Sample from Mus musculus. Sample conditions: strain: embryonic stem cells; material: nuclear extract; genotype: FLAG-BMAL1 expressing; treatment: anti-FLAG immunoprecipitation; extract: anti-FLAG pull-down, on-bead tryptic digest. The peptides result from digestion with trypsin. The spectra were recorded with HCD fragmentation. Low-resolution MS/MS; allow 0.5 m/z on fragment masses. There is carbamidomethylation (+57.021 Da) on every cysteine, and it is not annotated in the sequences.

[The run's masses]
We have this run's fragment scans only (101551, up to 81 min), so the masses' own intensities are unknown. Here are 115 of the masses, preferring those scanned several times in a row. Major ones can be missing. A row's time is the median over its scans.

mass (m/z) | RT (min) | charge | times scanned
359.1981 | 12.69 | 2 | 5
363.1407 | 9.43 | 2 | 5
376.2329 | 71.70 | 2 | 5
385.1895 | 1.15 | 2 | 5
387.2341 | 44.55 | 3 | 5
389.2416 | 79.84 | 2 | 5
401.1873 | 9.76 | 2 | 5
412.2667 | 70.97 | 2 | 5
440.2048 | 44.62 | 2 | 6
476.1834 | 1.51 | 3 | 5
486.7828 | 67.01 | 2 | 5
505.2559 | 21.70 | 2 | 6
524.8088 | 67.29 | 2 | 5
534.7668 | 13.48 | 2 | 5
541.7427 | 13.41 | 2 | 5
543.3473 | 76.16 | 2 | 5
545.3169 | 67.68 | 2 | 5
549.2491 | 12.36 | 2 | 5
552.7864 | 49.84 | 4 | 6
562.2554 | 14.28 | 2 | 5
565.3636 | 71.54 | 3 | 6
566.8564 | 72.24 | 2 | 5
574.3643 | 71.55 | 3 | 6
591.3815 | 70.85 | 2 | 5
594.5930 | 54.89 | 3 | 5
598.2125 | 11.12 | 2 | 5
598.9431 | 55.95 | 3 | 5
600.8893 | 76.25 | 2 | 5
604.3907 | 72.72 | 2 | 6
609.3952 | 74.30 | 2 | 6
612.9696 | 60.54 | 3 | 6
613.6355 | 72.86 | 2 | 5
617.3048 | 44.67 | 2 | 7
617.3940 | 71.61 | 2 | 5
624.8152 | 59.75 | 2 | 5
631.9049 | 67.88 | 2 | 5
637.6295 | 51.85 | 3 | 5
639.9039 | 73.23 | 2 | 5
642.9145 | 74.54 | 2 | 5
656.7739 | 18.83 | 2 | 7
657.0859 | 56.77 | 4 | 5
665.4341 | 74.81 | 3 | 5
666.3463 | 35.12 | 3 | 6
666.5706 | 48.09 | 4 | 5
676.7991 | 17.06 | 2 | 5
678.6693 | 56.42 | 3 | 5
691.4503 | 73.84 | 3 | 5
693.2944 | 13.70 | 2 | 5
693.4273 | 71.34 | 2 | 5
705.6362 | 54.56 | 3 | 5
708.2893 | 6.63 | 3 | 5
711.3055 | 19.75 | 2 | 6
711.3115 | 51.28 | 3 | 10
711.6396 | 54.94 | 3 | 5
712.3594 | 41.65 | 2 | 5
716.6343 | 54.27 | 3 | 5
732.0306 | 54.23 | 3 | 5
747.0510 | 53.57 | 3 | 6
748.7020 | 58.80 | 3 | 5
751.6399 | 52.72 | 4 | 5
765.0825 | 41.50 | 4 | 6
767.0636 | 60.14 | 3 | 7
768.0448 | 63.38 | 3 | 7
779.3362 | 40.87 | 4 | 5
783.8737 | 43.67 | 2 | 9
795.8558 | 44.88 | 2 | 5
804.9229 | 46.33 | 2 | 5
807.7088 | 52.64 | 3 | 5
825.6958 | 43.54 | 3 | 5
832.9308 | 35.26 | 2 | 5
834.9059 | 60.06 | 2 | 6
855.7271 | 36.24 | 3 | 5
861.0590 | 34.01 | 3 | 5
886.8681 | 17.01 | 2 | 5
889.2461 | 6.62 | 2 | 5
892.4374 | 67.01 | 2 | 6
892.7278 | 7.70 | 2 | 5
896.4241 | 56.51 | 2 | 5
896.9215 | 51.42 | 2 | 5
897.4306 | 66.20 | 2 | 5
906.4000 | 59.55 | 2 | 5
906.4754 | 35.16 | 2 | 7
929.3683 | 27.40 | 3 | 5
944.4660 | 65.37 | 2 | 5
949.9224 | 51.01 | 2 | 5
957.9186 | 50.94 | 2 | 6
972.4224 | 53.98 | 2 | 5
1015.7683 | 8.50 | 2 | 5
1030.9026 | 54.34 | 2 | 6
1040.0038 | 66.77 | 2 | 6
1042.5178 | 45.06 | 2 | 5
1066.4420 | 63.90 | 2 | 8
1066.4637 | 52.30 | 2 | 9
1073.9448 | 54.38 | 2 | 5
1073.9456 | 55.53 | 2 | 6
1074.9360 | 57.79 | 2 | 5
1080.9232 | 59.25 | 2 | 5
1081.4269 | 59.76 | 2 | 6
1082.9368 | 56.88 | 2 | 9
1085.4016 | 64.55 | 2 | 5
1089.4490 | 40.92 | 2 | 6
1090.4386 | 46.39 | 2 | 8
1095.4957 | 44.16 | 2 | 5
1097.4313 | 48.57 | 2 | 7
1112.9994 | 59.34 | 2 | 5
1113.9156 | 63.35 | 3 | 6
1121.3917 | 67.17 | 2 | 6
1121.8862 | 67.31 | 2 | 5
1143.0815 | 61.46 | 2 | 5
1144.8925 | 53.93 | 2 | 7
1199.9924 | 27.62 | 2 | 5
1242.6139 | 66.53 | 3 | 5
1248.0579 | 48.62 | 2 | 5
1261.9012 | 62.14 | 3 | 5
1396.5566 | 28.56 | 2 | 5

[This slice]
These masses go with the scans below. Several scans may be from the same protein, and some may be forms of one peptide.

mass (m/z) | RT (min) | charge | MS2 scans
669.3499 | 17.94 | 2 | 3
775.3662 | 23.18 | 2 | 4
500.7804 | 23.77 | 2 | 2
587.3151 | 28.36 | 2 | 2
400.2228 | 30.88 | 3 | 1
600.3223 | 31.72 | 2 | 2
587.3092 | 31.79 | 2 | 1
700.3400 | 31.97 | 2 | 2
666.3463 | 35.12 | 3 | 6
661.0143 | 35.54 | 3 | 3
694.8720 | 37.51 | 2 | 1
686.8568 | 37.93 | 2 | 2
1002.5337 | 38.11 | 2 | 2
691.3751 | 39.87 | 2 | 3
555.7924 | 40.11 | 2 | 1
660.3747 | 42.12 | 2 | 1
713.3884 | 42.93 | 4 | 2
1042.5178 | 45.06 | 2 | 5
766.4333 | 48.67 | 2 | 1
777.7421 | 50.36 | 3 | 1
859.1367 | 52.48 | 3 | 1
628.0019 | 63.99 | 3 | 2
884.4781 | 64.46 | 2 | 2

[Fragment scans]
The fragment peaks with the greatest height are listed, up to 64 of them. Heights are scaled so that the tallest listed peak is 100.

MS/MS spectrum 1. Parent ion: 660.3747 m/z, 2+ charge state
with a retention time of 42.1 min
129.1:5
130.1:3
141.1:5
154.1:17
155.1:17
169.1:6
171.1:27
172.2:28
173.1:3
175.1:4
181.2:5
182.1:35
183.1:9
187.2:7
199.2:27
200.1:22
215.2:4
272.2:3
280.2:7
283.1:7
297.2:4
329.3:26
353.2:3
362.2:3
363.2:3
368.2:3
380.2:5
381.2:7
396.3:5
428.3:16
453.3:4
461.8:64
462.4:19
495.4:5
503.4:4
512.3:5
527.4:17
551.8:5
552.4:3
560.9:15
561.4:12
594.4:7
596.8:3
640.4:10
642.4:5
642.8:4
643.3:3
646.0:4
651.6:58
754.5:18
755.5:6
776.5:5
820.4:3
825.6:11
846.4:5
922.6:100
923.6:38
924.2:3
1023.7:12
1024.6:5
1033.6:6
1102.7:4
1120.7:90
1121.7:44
Best match: QAPTPANLVVGPR
Confidence: very strong
Other candidates: nothing close
Peak annotations: 172.2 [a2], 175.1 [y1], 182.1 [b2-H2O], 200.1 [b2], 272.2 [y2], 280.2 [b3-NH3], 297.2 [b3], 329.3 [y3], 380.2 [b4-H2O], 381.2 [b4-NH3], 428.3 [y4], 461.8 [y9^2+], 495.4 [b5], 512.3 [y10^2+], 527.4 [y5], 560.9 [y11^2+], 640.4 [y6], 651.6 [p-H2O^2+], 754.5 [y7], 755.5 [y7 M+1], 776.5 [b8-NH3], 825.6 [y8], 922.6 [y9], 923.6 [y9 M+1], 1023.7 [y10], 1024.6 [y10 M+1], 1102.7 [y11-H2O], 1120.7 [y11], 1121.7 [y11 M+1]

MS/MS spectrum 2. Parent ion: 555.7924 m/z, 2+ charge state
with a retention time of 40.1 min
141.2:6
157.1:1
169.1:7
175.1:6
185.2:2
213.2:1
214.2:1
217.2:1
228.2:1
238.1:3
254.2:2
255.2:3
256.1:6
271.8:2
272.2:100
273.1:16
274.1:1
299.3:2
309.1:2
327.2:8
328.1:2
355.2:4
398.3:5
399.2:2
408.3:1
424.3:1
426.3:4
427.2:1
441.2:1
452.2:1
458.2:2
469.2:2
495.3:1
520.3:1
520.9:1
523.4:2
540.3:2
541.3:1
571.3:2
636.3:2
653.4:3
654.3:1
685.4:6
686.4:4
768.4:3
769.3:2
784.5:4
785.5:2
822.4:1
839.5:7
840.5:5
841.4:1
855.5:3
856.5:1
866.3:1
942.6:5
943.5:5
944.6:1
Best match: APSAVNLADPR
Confidence: strong
Other candidates: nothing close
Peak annotations: 141.2 [a2], 169.1 [b2], 175.1 [y1], 238.1 [b3-H2O], 255.2 [y2-NH3], 256.1 [b3], 272.2 [y2], 309.1 [b4-H2O], 327.2 [b4], 398.3 [a5], 426.3 [b5], 427.2 [b5 M+1], 540.3 [b6], 653.4 [b7], 654.3 [b7 M+1], 685.4 [y6], 686.4 [y6 M+1], 784.5 [y7], 785.5 [y7 M+1], 839.5 [b9], 840.5 [b9 M+1], 855.5 [y8], 856.5 [y8 M+1], 942.6 [y9]

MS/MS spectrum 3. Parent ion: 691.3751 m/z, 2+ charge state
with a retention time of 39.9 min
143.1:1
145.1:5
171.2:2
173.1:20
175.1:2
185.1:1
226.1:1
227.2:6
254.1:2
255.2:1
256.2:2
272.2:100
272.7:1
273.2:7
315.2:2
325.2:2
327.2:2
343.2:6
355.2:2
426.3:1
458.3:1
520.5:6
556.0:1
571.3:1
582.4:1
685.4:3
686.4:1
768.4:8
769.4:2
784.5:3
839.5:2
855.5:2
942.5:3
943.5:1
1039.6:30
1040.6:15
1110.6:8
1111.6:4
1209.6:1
Relative to scan 2, the neutral mass is about 271.17 Da heavier. Shared peaks include scan 2's y1, y6, y7, y8 and y9.
Best match: TAVAPSAVNLADPR
Confidence: very strong
Other candidates: nothing close
Peak annotations: 145.1 [a2], 173.1 [b2], 175.1 [y1], 272.2 [y2 or b3], 325.2 [b4-H2O], 343.2 [b4], 458.3 [y4], 520.5 [y10^2+], 571.3 [y5], 685.4 [y6], 686.4 [y6 M+1], 784.5 [y7], 855.5 [y8], 942.5 [y9], 943.5 [y9 M+1], 1039.6 [y10], 1040.6 [y10 M+1]

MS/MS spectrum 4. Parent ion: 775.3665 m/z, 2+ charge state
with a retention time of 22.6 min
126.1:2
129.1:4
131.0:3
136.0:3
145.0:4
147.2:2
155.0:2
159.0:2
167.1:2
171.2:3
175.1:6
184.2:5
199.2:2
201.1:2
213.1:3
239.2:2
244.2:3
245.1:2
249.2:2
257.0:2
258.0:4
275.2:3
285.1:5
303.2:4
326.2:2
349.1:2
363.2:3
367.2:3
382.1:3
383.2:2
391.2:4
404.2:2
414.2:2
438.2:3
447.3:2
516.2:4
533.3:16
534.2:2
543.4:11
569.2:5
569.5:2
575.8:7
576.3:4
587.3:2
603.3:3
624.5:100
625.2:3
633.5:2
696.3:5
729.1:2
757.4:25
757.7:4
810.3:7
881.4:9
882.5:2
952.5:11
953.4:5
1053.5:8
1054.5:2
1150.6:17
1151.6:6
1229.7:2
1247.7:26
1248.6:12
Best match: GSGTPPTAANYPSSSR
Confidence: very strong
Other candidates: nothing close
Peak annotations: 136.0 [Y immonium], 145.0 [b2], 175.1 [y1], 184.2 [b3-H2O], 244.2 [y2-H2O], 275.2 [a4], 285.1 [b4-H2O], 303.2 [b4], 349.1 [y3], 382.1 [b5-H2O], 516.2 [y5-NH3], 533.3 [y5], 534.2 [y5 M+1], 575.8 [y11^2+], 624.5 [y12^2+], 696.3 [y6], 810.3 [y7], 881.4 [y8], 882.5 [y8 M+1], 952.5 [y9], 953.4 [y9 M+1], 1053.5 [y10], 1054.5 [y10 M+1], 1150.6 [y11], 1151.6 [y11 M+1], 1229.7 [y12-H2O], 1247.7 [y12], 1248.6 [y12 M+1]

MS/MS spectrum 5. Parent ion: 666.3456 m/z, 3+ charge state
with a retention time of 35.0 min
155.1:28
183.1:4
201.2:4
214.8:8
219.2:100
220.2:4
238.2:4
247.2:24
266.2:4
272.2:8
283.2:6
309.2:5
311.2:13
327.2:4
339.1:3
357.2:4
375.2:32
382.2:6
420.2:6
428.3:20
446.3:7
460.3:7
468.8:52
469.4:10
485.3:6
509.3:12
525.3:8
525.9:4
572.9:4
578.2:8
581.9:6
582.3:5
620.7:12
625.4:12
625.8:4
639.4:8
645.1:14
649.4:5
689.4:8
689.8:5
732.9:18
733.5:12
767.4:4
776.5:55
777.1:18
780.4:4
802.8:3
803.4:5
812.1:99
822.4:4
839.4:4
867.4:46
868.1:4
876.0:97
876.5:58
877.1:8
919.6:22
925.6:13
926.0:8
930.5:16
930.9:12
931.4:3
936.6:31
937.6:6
Best match: M(ox)VQASSQSLLPPAQDRPR
Confidence: very strong
Other candidates: nothing close
Peak annotations: 219.2 [a2], 247.2 [b2], 272.2 [y2], 357.2 [b3-H2O], 375.2 [b3], 420.2 [y7^2+], 428.3 [y3], 446.3 [b4], 468.8 [y8^2+], 581.9 [y10^2+], 625.4 [y11^2+], 689.4 [y12^2+], 732.9 [y13^2+], 776.5 [y14^2+], 812.1 [y15^2+], 839.4 [y7], 876.0 [y16^2+], 919.6 [y8-NH3], 925.6 [y17^2+], 930.5 [b9-H2O], 936.6 [y8], 937.6 [y8 M+1]

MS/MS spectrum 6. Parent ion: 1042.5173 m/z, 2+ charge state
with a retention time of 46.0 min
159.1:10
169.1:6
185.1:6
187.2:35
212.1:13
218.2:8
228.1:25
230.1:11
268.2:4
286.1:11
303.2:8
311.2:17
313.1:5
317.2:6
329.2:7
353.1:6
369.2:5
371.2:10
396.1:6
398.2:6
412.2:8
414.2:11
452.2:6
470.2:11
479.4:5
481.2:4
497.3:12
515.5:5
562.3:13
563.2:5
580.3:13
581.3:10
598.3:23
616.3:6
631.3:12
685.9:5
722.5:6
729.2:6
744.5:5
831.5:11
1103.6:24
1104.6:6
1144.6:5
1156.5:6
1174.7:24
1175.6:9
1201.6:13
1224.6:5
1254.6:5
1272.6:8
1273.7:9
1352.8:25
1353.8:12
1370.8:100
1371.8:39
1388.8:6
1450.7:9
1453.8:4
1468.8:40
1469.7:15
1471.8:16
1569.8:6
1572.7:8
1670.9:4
Best match: SVVQTTPVAGSQSLS(ph)SGTVAK
Confidence: strong
Other candidates: nothing close
Peak annotations: 159.1 [a2], 169.1 [b2-H2O], 187.2 [b2], 218.2 [y2], 268.2 [b3-H2O], 286.1 [b3], 317.2 [y3], 396.1 [b4-H2O], 414.2 [b4], 497.3 [b5-H2O], 515.5 [b5], 562.3 [y6], 563.2 [y6 M+1], 598.3 [b6-H2O], 616.3 [b6], 631.3 [y7-H3PO4], 685.9 [y15-H3PO4^2+], 729.2 [y7], 744.5 [y8-H3PO4], 831.5 [y9-H3PO4], 1103.6 [y12-H3PO4], 1104.6 [y12-H3PO4 M+1], 1144.6 [y11], 1174.7 [y13-H3PO4], 1175.6 [y13-H3PO4 M+1], 1201.6 [y12], 1224.6 [b13-H2O], 1254.6 [y13-H2O], 1272.6 [y13], 1273.7 [y14-H3PO4], 1370.8 [y15-H3PO4], 1450.7 [y15-H2O], 1468.8 [y15], 1469.7 [y15 M+1], 1471.8 [y16-H3PO4], 1569.8 [y16], 1572.7 [y17-H3PO4], 1670.9 [y17]

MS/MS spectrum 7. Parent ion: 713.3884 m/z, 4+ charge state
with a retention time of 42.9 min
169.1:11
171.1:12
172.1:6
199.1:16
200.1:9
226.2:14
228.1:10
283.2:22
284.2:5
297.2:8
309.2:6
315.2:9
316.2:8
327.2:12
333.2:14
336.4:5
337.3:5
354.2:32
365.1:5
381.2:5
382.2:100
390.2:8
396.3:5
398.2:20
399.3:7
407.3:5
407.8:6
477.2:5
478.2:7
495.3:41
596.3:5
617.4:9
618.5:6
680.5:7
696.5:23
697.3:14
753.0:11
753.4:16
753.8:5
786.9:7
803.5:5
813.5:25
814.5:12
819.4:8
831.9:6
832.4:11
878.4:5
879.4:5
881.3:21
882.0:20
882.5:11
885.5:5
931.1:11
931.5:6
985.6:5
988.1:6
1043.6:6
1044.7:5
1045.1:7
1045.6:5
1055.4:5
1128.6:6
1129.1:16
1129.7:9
Best match: TPQAPTPANLVVGPR(me)SAHGTAPVNIAGSR
Confidence: very weak
Other candidates: nothing close
Peak annotations: 171.1 [a2], 199.1 [b2], 327.2 [b3], 381.2 [b4-NH3], 390.2 [y4], 398.2 [b4], 399.3 [b4 M+1], 407.3 [y8^2+], 477.2 [b5-H2O], 478.2 [b5-NH3], 495.3 [b5], 596.3 [b6], 617.4 [y6], 696.5 [y21^3+], 813.5 [y8], 814.5 [y8 M+1], 878.4 [b9], 881.3 [y18^2+], 985.6 [y10]

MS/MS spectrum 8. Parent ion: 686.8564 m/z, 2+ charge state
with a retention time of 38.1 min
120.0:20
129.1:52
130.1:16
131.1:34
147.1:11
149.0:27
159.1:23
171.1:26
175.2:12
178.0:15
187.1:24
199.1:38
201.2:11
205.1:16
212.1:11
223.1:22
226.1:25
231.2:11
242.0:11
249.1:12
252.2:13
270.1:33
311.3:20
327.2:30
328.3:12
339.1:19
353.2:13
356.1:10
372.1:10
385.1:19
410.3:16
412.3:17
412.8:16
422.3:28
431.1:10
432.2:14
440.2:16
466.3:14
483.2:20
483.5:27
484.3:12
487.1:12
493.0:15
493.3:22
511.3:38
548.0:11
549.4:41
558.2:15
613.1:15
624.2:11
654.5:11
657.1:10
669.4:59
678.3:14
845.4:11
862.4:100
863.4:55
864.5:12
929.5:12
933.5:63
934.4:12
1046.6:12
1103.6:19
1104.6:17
Best match: TPAGLAPTN(deam)LSSSR
Confidence: very strong
Other candidates: nothing close
Peak annotations: 171.1 [a2], 175.2 [y1], 199.1 [b2], 252.2 [b3-H2O], 270.1 [b3], 327.2 [b4], 412.3 [a5], 422.3 [b5-H2O], 440.2 [b5], 493.3 [b6-H2O], 511.3 [b6], 549.4 [y5], 862.4 [y8], 863.4 [y8 M+1], 933.5 [y9], 934.4 [y9 M+1], 1046.6 [y10], 1103.6 [y11]

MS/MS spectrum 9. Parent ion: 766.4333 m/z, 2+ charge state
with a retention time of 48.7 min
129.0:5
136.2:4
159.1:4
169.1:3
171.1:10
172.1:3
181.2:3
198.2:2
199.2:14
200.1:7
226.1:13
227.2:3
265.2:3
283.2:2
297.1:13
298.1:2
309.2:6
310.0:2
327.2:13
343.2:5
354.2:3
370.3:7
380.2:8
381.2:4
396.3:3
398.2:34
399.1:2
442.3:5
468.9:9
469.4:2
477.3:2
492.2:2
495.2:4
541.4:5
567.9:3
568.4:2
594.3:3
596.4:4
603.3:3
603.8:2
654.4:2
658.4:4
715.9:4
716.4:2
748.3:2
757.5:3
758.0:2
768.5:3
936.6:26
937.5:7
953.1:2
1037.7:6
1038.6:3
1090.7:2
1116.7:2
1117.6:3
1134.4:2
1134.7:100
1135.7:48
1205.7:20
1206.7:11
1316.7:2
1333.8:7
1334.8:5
Relative to scan 1, the neutral mass is about 212.12 Da heavier. Shifted by that mass, divided by the ion's charge: that scan's y3 to 541.4 (y5 here), y8 to 1037.7 (y10 here), y9 to 1134.7 (y11 here), y9^2+ to 567.9 (y11^2+ here).
Best match: TPQAPTPANLVVGPR(me)
Confidence: strong
Other candidates: nothing close
Peak annotations: 171.1 [a2 or y1-H2O], 181.2 [b2-H2O], 199.2 [b2], 309.2 [b3-H2O], 327.2 [b3], 343.2 [y3], 370.3 [a4], 380.2 [b4-H2O], 398.2 [b4], 399.1 [b4 M+1], 442.3 [y4], 468.9 [y9^2+], 477.3 [b5-H2O], 495.2 [b5], 541.4 [y5], 567.9 [y11^2+], 596.4 [b6], 654.4 [y6], 715.9 [y14^2+], 757.5 [p-H2O^2+], 768.5 [y7], 936.6 [y9], 937.5 [y9 M+1], 1037.7 [y10], 1038.6 [y10 M+1], 1090.7 [b11], 1116.7 [y11-H2O], 1117.6 [y11-NH3], 1134.7 [y11], 1135.7 [y11 M+1], 1205.7 [y12], 1206.7 [y12 M+1], 1316.7 [y13-NH3], 1333.8 [y13], 1334.8 [y13 M+1]

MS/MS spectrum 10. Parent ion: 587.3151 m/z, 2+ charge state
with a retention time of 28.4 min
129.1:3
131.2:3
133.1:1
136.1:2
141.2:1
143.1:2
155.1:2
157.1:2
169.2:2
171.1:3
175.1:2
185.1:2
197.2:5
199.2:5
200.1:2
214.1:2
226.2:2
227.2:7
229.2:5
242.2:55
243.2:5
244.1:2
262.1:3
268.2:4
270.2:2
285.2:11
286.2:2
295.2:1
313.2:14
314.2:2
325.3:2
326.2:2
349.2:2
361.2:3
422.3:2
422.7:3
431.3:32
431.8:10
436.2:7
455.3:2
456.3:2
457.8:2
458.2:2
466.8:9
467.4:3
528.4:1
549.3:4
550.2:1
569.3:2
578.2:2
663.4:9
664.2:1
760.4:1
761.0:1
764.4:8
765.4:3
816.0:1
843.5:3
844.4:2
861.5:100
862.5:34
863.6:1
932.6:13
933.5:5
Relative to scan 8, the neutral mass is about 199.08 Da lighter. The peaks in common include scan 8's y1 and y5. Moved by the same mass: that scan's y8 to 663.4 (y6 here).
Best match: AGLAPTNLSSSR
Confidence: very strong
Other candidates: nothing close
Peak annotations: 129.1 [b2], 175.1 [y1], 214.1 [a3], 242.2 [b3], 262.1 [y2], 285.2 [a4], 313.2 [b4], 349.2 [y3], 431.3 [y8^2+], 436.2 [y4], 466.8 [y9^2+], 549.3 [y5], 550.2 [y5 M+1], 663.4 [y6], 664.2 [y6 M+1], 764.4 [y7], 765.4 [y7 M+1], 843.5 [y8-H2O], 861.5 [y8], 862.5 [y8 M+1], 932.6 [y9], 933.5 [y9 M+1]

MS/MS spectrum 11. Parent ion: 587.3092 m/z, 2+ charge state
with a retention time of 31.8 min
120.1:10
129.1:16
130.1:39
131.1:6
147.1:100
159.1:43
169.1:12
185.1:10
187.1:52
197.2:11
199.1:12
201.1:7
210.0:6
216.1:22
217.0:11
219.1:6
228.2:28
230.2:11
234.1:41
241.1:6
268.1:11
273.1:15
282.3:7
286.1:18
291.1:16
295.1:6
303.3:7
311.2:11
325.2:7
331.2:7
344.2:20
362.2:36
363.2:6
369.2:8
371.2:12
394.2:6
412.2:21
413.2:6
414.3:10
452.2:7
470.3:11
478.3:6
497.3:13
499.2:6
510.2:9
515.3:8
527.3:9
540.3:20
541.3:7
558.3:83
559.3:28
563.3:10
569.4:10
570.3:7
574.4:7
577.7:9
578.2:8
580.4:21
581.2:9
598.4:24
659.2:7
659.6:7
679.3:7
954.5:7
Compared with scan 6, this peptide measures about 910.42 Da lighter. The peaks in common include scan 6's b2, b3, b4 and b5. Shifted by that mass: scan 6's y11 to 234.1 (y2 here), y12 to 291.1 (y3 here), y13 to 362.2 (y4 here), y15 to 558.3 (y6 here).
Best match: SVVQTTPVAGSQ
Confidence: very strong
Other candidates: nothing close
Peak annotations: 129.1 [y1-H2O], 130.1 [y1-NH3], 147.1 [y1], 159.1 [a2], 169.1 [b2-H2O], 187.1 [b2], 216.1 [y2-H2O], 234.1 [y2], 268.1 [b3-H2O], 273.1 [y3-H2O], 286.1 [b3], 291.1 [y3], 344.2 [y4-H2O], 362.2 [y4], 363.2 [y4 M+1], 414.3 [b4], 497.3 [b5-H2O], 515.3 [b5], 540.3 [y6-H2O], 558.3 [y6], 559.3 [y6 M+1], 578.2 [p-H2O^2+]

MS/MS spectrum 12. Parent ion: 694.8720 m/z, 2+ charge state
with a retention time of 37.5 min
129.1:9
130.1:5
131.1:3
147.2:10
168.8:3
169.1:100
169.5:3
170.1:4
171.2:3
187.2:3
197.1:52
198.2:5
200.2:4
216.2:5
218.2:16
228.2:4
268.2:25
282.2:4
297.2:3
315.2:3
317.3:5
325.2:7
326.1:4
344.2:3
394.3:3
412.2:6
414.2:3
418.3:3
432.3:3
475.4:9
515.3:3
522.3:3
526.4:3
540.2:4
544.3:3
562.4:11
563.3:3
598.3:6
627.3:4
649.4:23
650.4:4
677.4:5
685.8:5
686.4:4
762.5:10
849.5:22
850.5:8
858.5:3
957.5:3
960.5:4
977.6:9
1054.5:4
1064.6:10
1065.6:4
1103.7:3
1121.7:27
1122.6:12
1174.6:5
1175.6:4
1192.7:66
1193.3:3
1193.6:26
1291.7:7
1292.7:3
Compared with scan 6, this peptide measures about 695.29 Da lighter. Shared peaks include that scan's y2, y3 and y6.
Best match: PVAGSQSLSSGTVAK
Confidence: very strong
Other candidates: nothing close
Peak annotations: 129.1 [y1-H2O], 147.2 [y1], 169.1 [a2], 197.1 [b2], 200.2 [y2-H2O], 218.2 [y2], 268.2 [b3], 297.2 [a4], 317.3 [y3], 325.2 [b4], 394.3 [b5-H2O], 412.2 [b5], 418.3 [y4], 475.4 [y5], 522.3 [b6-H2O], 540.2 [b6], 544.3 [y6-H2O], 562.4 [y6], 563.3 [y6 M+1], 627.3 [b7], 649.4 [y7], 650.4 [y7 M+1], 762.5 [y8], 849.5 [y9], 850.5 [y9 M+1], 960.5 [y10-NH3], 977.6 [y10], 1054.5 [b12-H2O], 1064.6 [y11], 1065.6 [y11 M+1], 1103.7 [y12-H2O], 1121.7 [y12], 1122.6 [y12 M+1], 1174.6 [y13-H2O], 1192.7 [y13], 1291.7 [y14], 1292.7 [y14 M+1]

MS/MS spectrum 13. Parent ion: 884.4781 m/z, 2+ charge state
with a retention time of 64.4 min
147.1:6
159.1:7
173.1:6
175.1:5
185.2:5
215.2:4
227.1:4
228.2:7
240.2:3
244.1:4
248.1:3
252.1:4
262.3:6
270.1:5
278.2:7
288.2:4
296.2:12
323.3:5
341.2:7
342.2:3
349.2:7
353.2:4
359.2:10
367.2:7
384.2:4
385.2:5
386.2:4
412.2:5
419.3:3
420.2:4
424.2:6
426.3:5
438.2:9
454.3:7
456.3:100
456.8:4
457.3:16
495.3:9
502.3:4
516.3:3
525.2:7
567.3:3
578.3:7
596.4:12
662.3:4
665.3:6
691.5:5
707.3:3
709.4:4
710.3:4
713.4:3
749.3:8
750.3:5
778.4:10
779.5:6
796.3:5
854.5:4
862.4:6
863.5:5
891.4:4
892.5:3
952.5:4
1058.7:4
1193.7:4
Best match: TPAALAALSLTGSGTPPTAA
Confidence: very strong
Other candidates: nothing close
Peak annotations: 244.1 [y3-H2O], 252.1 [b3-H2O], 262.3 [y3], 270.1 [b3], 323.3 [b4-H2O], 359.2 [y4], 426.3 [a5], 438.2 [y5-H2O], 454.3 [b5], 456.3 [y5], 525.2 [b6], 578.3 [b7-H2O], 596.4 [b7], 691.5 [b8-H2O], 709.4 [b8], 778.4 [b9-H2O], 1193.7 [b14-H2O]

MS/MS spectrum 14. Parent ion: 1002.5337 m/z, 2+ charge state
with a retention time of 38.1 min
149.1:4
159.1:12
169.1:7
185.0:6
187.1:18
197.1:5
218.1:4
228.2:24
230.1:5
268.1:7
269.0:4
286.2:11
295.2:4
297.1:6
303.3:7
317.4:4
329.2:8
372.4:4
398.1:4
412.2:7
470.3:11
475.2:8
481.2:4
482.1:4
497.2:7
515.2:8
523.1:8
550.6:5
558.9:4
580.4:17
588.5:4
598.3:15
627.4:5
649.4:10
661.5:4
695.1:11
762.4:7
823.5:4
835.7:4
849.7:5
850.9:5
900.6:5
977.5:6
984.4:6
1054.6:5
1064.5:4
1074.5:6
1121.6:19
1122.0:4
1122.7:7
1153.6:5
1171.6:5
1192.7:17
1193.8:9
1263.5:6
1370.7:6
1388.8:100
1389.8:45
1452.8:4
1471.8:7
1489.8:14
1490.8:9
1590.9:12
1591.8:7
Against scan 6, the neutral mass is about 79.97 Da lighter. Recurring here: that scan's b2, b3, b5 and y2. Shifted by that mass: that scan's y7 to 649.4, y11 to 1064.5, y12 to 1121.6, y13 to 1192.7, y15 to 1388.8.
Best match: SVVQTTPVAGSQSLSSGTVAK
Confidence: very strong
Other candidates: nothing close
Peak annotations: 159.1 [a2], 169.1 [b2-H2O], 187.1 [b2], 218.1 [y2], 268.1 [b3-H2O], 286.2 [b3], 475.2 [y5], 497.2 [b5-H2O], 515.2 [b5], 598.3 [b6-H2O], 649.4 [y7], 695.1 [y15^2+], 762.4 [y8], 850.9 [y18-H2O^2+], 977.5 [y10], 1064.5 [y11], 1121.6 [y12], 1192.7 [y13], 1193.8 [y13 M+1], 1370.7 [y15-H2O], 1388.8 [y15], 1389.8 [y15 M+1], 1471.8 [y16-H2O], 1489.8 [y16], 1490.8 [y16 M+1], 1590.9 [y17], 1591.8 [y17 M+1]

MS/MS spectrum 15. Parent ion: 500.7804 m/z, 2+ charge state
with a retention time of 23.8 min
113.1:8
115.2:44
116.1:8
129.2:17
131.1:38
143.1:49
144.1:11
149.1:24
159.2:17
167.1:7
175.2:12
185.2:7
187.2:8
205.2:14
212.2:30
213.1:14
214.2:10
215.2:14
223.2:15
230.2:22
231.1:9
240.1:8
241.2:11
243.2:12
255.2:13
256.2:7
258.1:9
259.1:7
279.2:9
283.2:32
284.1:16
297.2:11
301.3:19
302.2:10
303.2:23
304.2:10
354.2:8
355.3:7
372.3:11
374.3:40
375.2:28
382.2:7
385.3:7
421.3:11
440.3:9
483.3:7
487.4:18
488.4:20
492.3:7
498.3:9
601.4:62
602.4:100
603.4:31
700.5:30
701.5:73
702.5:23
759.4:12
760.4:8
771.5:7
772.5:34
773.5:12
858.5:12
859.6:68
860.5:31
Best match: AASAVNLAGAR
Confidence: very strong
Other candidates: nothing close
Peak annotations: 115.2 [a2], 143.1 [b2], 175.2 [y1], 212.2 [b3-H2O], 230.2 [b3], 283.2 [b4-H2O], 301.3 [b4], 303.2 [y3], 372.3 [a5], 374.3 [y4], 382.2 [b5-H2O], 487.4 [y5], 601.4 [y6], 700.5 [y7], 771.5 [y8], 858.5 [y9]

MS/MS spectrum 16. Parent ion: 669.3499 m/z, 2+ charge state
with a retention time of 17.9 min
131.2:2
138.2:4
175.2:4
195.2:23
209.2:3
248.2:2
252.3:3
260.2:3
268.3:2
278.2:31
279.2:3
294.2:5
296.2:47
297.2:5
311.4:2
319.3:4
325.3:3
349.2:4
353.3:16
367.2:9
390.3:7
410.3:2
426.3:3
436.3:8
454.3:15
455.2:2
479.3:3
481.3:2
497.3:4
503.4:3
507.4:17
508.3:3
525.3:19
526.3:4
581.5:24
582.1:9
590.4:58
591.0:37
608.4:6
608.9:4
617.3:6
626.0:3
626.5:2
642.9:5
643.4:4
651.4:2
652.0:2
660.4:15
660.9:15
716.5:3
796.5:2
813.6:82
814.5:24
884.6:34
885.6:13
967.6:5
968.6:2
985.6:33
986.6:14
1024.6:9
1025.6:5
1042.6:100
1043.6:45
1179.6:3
Best match: SAHGTAPVNIAGSR
Confidence: very strong
Other candidates: nothing close
Peak annotations: 131.2 [a2], 175.2 [y1], 268.3 [a3], 278.2 [b3-H2O], 296.2 [b3], 319.3 [y3], 325.3 [a4], 353.3 [b4], 390.3 [y4], 426.3 [a5], 436.3 [b5-H2O], 454.3 [b5], 455.2 [b5 M+1], 497.3 [a6], 503.4 [y5], 507.4 [b6-H2O], 525.3 [b6], 526.3 [b6 M+1], 581.5 [y12-H2O^2+], 590.4 [y12^2+], 617.3 [y6], 626.0 [y13^2+], 660.4 [p-H2O^2+], 716.5 [y7], 796.5 [y8-NH3], 813.6 [y8], 814.5 [y8 M+1], 884.6 [y9], 885.6 [y9 M+1], 967.6 [y10-H2O], 985.6 [y10], 986.6 [y10 M+1], 1024.6 [y11-H2O], 1042.6 [y11], 1043.6 [y11 M+1], 1179.6 [y12]

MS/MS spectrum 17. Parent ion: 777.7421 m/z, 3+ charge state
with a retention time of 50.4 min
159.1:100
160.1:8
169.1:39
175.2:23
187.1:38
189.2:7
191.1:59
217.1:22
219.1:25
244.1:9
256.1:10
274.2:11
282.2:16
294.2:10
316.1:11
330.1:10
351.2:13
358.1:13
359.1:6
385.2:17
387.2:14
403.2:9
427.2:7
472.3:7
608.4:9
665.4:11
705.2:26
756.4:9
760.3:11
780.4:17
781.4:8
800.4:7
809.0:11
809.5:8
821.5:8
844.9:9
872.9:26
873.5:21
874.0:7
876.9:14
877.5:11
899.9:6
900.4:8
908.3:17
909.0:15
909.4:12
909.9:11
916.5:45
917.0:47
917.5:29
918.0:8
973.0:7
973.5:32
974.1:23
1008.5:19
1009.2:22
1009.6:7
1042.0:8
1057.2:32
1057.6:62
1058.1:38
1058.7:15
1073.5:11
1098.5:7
Best match: M(ox)APALSGANLTSPR(me2)VPLSAYDR
Confidence: very weak
Other candidates: nothing close
Peak annotations: 175.2 [y1], 191.1 [a2], 219.1 [b2], 316.1 [b3], 387.2 [b4], 705.2 [y20^3+], 809.0 [y14^2+], 821.5 [y7], 844.9 [y15^2+], 872.9 [y16^2+], 916.5 [y17^2+], 973.0 [y18^2+], 1008.5 [y19^2+], 1057.2 [y20^2+]

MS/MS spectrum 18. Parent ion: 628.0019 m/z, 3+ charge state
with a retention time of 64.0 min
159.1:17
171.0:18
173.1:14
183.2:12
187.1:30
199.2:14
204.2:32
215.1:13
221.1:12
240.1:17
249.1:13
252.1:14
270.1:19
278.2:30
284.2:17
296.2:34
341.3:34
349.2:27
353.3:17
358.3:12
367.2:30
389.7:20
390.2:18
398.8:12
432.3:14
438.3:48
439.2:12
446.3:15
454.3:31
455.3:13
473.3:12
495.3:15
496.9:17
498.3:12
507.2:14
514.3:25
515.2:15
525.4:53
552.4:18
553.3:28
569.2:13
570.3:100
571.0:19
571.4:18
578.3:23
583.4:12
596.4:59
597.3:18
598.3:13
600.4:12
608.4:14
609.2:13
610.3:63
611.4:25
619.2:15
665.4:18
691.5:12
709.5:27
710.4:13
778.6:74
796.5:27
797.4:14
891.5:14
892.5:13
Relative to scan 13, the neutral mass is about 114.04 Da heavier. Shared peaks include scan 13's b3, b5, b6, b7 and b8. Shifted by that mass: that scan's y4 to 473.3 (y5 here), y5 to 570.3 (y6 here).
Best match: TPAALAALSLTGSGTPPTAAN
Confidence: very strong
Other candidates: nothing close
Peak annotations: 187.1 [y2-NH3], 199.2 [b2], 204.2 [y2], 270.1 [b3], 341.3 [b4], 454.3 [b5], 473.3 [y5], 525.4 [b6], 553.3 [y6-NH3], 570.3 [y6], 596.4 [b7], 597.3 [b7 M+1], 691.5 [b8-H2O], 709.5 [b8], 778.6 [b9-H2O], 796.5 [b9], 797.4 [b9 M+1], 891.5 [b10-H2O]

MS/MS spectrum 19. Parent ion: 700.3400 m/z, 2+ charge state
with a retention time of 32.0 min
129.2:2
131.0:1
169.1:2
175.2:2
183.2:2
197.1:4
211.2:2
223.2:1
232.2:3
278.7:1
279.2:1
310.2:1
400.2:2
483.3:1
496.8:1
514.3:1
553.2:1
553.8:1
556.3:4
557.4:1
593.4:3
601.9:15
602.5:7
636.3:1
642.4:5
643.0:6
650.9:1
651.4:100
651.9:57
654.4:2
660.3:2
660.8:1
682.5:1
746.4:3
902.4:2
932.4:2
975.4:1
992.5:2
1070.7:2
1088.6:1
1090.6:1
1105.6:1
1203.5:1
Best match: VPLSAYDRVS(ph)GR
Confidence: strong
Other candidates: nothing close
Peak annotations: 175.2 [y1], 197.1 [b2], 232.2 [y2], 400.2 [y4-H3PO4], 556.3 [y5-H3PO4], 557.4 [y5-H3PO4 M+1], 593.4 [y10-H2O^2+], 601.9 [y11-H3PO4^2+], 602.5 [y10^2+], 651.4 [p-H3PO4^2+], 654.4 [y5], 746.4 [b7], 992.5 [y9-H3PO4], 1070.7 [b10-H3PO4], 1105.6 [y10-H3PO4]

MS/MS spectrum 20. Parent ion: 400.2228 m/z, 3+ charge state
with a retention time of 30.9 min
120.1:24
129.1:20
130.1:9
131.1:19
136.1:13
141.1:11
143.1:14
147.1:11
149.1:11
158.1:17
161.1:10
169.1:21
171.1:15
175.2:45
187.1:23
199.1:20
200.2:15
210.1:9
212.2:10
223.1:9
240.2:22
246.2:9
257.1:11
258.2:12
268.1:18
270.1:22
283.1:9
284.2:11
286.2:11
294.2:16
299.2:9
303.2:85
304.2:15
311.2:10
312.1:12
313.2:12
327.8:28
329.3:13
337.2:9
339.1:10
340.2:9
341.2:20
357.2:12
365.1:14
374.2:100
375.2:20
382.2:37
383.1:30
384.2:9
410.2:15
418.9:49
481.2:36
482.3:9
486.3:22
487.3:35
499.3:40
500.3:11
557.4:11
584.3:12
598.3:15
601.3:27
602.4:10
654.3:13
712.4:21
Relative to scan 15, the neutral mass is about 198.10 Da heavier. Recurring here: that scan's y1, y3, y4, y5 and y6. Moved by the same mass: scan 15's b2 to 341.2 (b4 here), b4 to 499.3 (b6 here).
Best match: TPAASAVNLAGAR
Confidence: very strong
Other candidates: nothing close
Peak annotations: 158.1 [y1-NH3], 175.2 [y1], 199.1 [b2], 246.2 [y2], 270.1 [b3], 286.2 [y3-NH3], 303.2 [y3], 341.2 [b4], 374.2 [y4], 375.2 [y4 M+1], 410.2 [b5-H2O], 481.2 [b6-H2O], 482.3 [b6-H2O M+1], 487.3 [y5], 499.3 [b6], 500.3 [b6 M+1], 598.3 [b7], 601.3 [y6], 602.4 [y6 M+1], 712.4 [b8]

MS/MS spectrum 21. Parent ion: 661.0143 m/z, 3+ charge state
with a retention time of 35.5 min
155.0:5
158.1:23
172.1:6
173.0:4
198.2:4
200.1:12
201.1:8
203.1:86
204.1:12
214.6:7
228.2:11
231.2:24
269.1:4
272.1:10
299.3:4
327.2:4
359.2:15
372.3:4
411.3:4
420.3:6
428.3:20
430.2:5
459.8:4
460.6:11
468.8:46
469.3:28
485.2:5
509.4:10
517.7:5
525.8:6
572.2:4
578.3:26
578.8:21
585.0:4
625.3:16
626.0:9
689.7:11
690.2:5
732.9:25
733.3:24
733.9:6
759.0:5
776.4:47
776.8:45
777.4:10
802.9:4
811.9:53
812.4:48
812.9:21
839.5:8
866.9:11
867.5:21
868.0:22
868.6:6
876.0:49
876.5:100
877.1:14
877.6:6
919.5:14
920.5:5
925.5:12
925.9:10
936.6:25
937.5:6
Against scan 5, this peptide measures about 15.99 Da lighter. Recurring here: scan 5's y8^2+, y11^2+, y12^2+, y13^2+, y14^2+, y15^2+, y16^2+ and y17^2+. Shifted by that mass: scan 5's b2 to 231.2, b3 to 359.2, b4 to 430.2.
Best match: MVQASSQSLLPPAQDRPR
Confidence: very strong
Other candidates: nothing close
Peak annotations: 158.1 [y1-NH3], 203.1 [a2], 231.2 [b2], 272.1 [y2], 359.2 [b3], 420.3 [y7^2+], 428.3 [y3], 430.2 [b4], 468.8 [y8^2+], 625.3 [y11^2+], 689.7 [y12^2+], 732.9 [y13^2+], 776.4 [y14^2+], 811.9 [y15^2+], 839.5 [y7], 876.5 [y16^2+], 919.5 [y8-NH3], 920.5 [y8-NH3 M+1], 925.5 [y17^2+], 936.6 [y8], 937.5 [y8 M+1]

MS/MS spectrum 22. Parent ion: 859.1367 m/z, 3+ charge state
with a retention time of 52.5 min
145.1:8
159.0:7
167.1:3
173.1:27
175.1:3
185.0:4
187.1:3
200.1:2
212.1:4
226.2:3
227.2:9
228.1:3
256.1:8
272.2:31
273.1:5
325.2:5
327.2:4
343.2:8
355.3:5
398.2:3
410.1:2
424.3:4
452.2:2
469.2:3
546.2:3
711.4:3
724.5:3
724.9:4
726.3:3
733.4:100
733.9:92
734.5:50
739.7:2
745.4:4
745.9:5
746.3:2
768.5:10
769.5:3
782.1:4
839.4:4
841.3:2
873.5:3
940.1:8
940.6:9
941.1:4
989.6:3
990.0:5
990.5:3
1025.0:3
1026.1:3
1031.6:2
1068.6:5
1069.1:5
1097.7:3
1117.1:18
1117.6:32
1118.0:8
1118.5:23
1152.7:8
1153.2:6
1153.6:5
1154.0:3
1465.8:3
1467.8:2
Best match: TAVAPSAVNLADPR(me)TPAASAVNLAGAR
Confidence: very weak
Other candidates: nothing close
Peak annotations: 145.1 [a2], 173.1 [b2], 175.1 [y1], 272.2 [b3], 325.2 [b4-H2O], 343.2 [b4], 469.2 [y5-H2O], 733.4 [y15^2+], 940.1 [y19^2+], 989.6 [y20^2+], 1025.0 [y21^2+], 1068.6 [y22^2+], 1097.7 [y12], 1117.1 [y23^2+], 1152.7 [y24^2+], 1465.8 [y15]

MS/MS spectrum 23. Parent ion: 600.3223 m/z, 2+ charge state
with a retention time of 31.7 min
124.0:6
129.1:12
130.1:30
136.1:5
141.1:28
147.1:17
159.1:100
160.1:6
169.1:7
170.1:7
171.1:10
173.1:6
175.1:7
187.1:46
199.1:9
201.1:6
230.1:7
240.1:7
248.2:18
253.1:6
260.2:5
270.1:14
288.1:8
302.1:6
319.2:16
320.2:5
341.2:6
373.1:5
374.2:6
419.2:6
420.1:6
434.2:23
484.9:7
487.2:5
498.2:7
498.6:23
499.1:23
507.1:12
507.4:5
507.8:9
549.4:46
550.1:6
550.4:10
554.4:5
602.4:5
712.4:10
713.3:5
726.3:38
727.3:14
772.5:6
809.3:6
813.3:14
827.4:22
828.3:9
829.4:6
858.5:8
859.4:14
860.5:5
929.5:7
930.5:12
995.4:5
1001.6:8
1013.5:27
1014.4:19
Against scan 20, this peptide measures about 0.98 Da heavier. Shared peaks include scan 20's b2, b3, b4, b6, y1, y4 and y5.
Best match: TPAASAVN(deam)LAGAR
Confidence: strong
Other candidates: nothing close
Peak annotations: 171.1 [a2], 175.1 [y1], 199.1 [b2], 270.1 [b3], 341.2 [b4], 374.2 [y4], 487.2 [y5], 499.1 [b6], 602.4 [y6], 772.5 [y8], 809.3 [b9-NH3], 859.4 [y9], 860.5 [y9 M+1], 930.5 [y10], 1001.6 [y11]

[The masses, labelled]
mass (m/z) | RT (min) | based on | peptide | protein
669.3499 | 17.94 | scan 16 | SAHGTAPVNIAGSR | Srrm2
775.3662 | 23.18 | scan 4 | GSGTPPTAANYPSSSR | Srrm2
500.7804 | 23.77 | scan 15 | AASAVNLAGAR | Srrm2
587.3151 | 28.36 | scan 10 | AGLAPTNLSSSR | Srrm2
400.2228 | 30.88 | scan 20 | TPAASAVNLAGAR | Srrm2
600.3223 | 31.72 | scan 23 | TPAASAVN(deam)LAGAR | Srrm2
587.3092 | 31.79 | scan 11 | SVVQTTPVAGSQ | Srrm2
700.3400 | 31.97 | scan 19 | VPLSAYDRVS(ph)GR | Srrm2
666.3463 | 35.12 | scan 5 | M(ox)VQASSQSLLPPAQDRPR | Srrm2
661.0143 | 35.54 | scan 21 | MVQASSQSLLPPAQDRPR | Srrm2
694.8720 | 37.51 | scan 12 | PVAGSQSLSSGTVAK | Srrm2
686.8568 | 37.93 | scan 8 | TPAGLAPTN(deam)LSSSR | Srrm2
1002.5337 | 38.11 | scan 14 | SVVQTTPVAGSQSLSSGTVAK | Srrm2
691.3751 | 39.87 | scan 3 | TAVAPSAVNLADPR | Srrm2
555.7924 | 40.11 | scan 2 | APSAVNLADPR | Srrm2
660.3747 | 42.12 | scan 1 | QAPTPANLVVGPR | Srrm2
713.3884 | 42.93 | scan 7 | TPQAPTPANLVVGPR(me)SAHGTAPVNIAGSR (only a guess) | Srrm2, if the peptide is right
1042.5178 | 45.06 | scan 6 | SVVQTTPVAGSQSLS(ph)SGTVAK | Srrm2
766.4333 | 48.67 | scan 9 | TPQAPTPANLVVGPR(me) | Srrm2
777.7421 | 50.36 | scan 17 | M(ox)APALSGANLTSPR(me2)VPLSAYDR (only a guess) | Srrm2, if the peptide is right
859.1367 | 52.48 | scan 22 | TAVAPSAVNLADPR(me)TPAASAVNLAGAR (only a guess) | Srrm2, if the peptide is right
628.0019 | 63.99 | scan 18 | TPAALAALSLTGSGTPPTAAN | Srrm2
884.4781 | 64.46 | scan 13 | TPAALAALSLTGSGTPPTAA | Srrm2

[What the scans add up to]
- Scans 1, 2, 3, 4, 5, 6, 8, 9, 10, 11, 12, 13, 14, 15, 16, 18, 19, 20, 21 and 23: 17 peptides of Serine/arginine repetitive matrix protein 2 (Srrm2, Q8BTI8). These scans cover residues 2227-2323, 2338-2349, 2386-2403 and 2416-2436 of its 2703 residues. Scans 7, 17 and 22 may belong here too.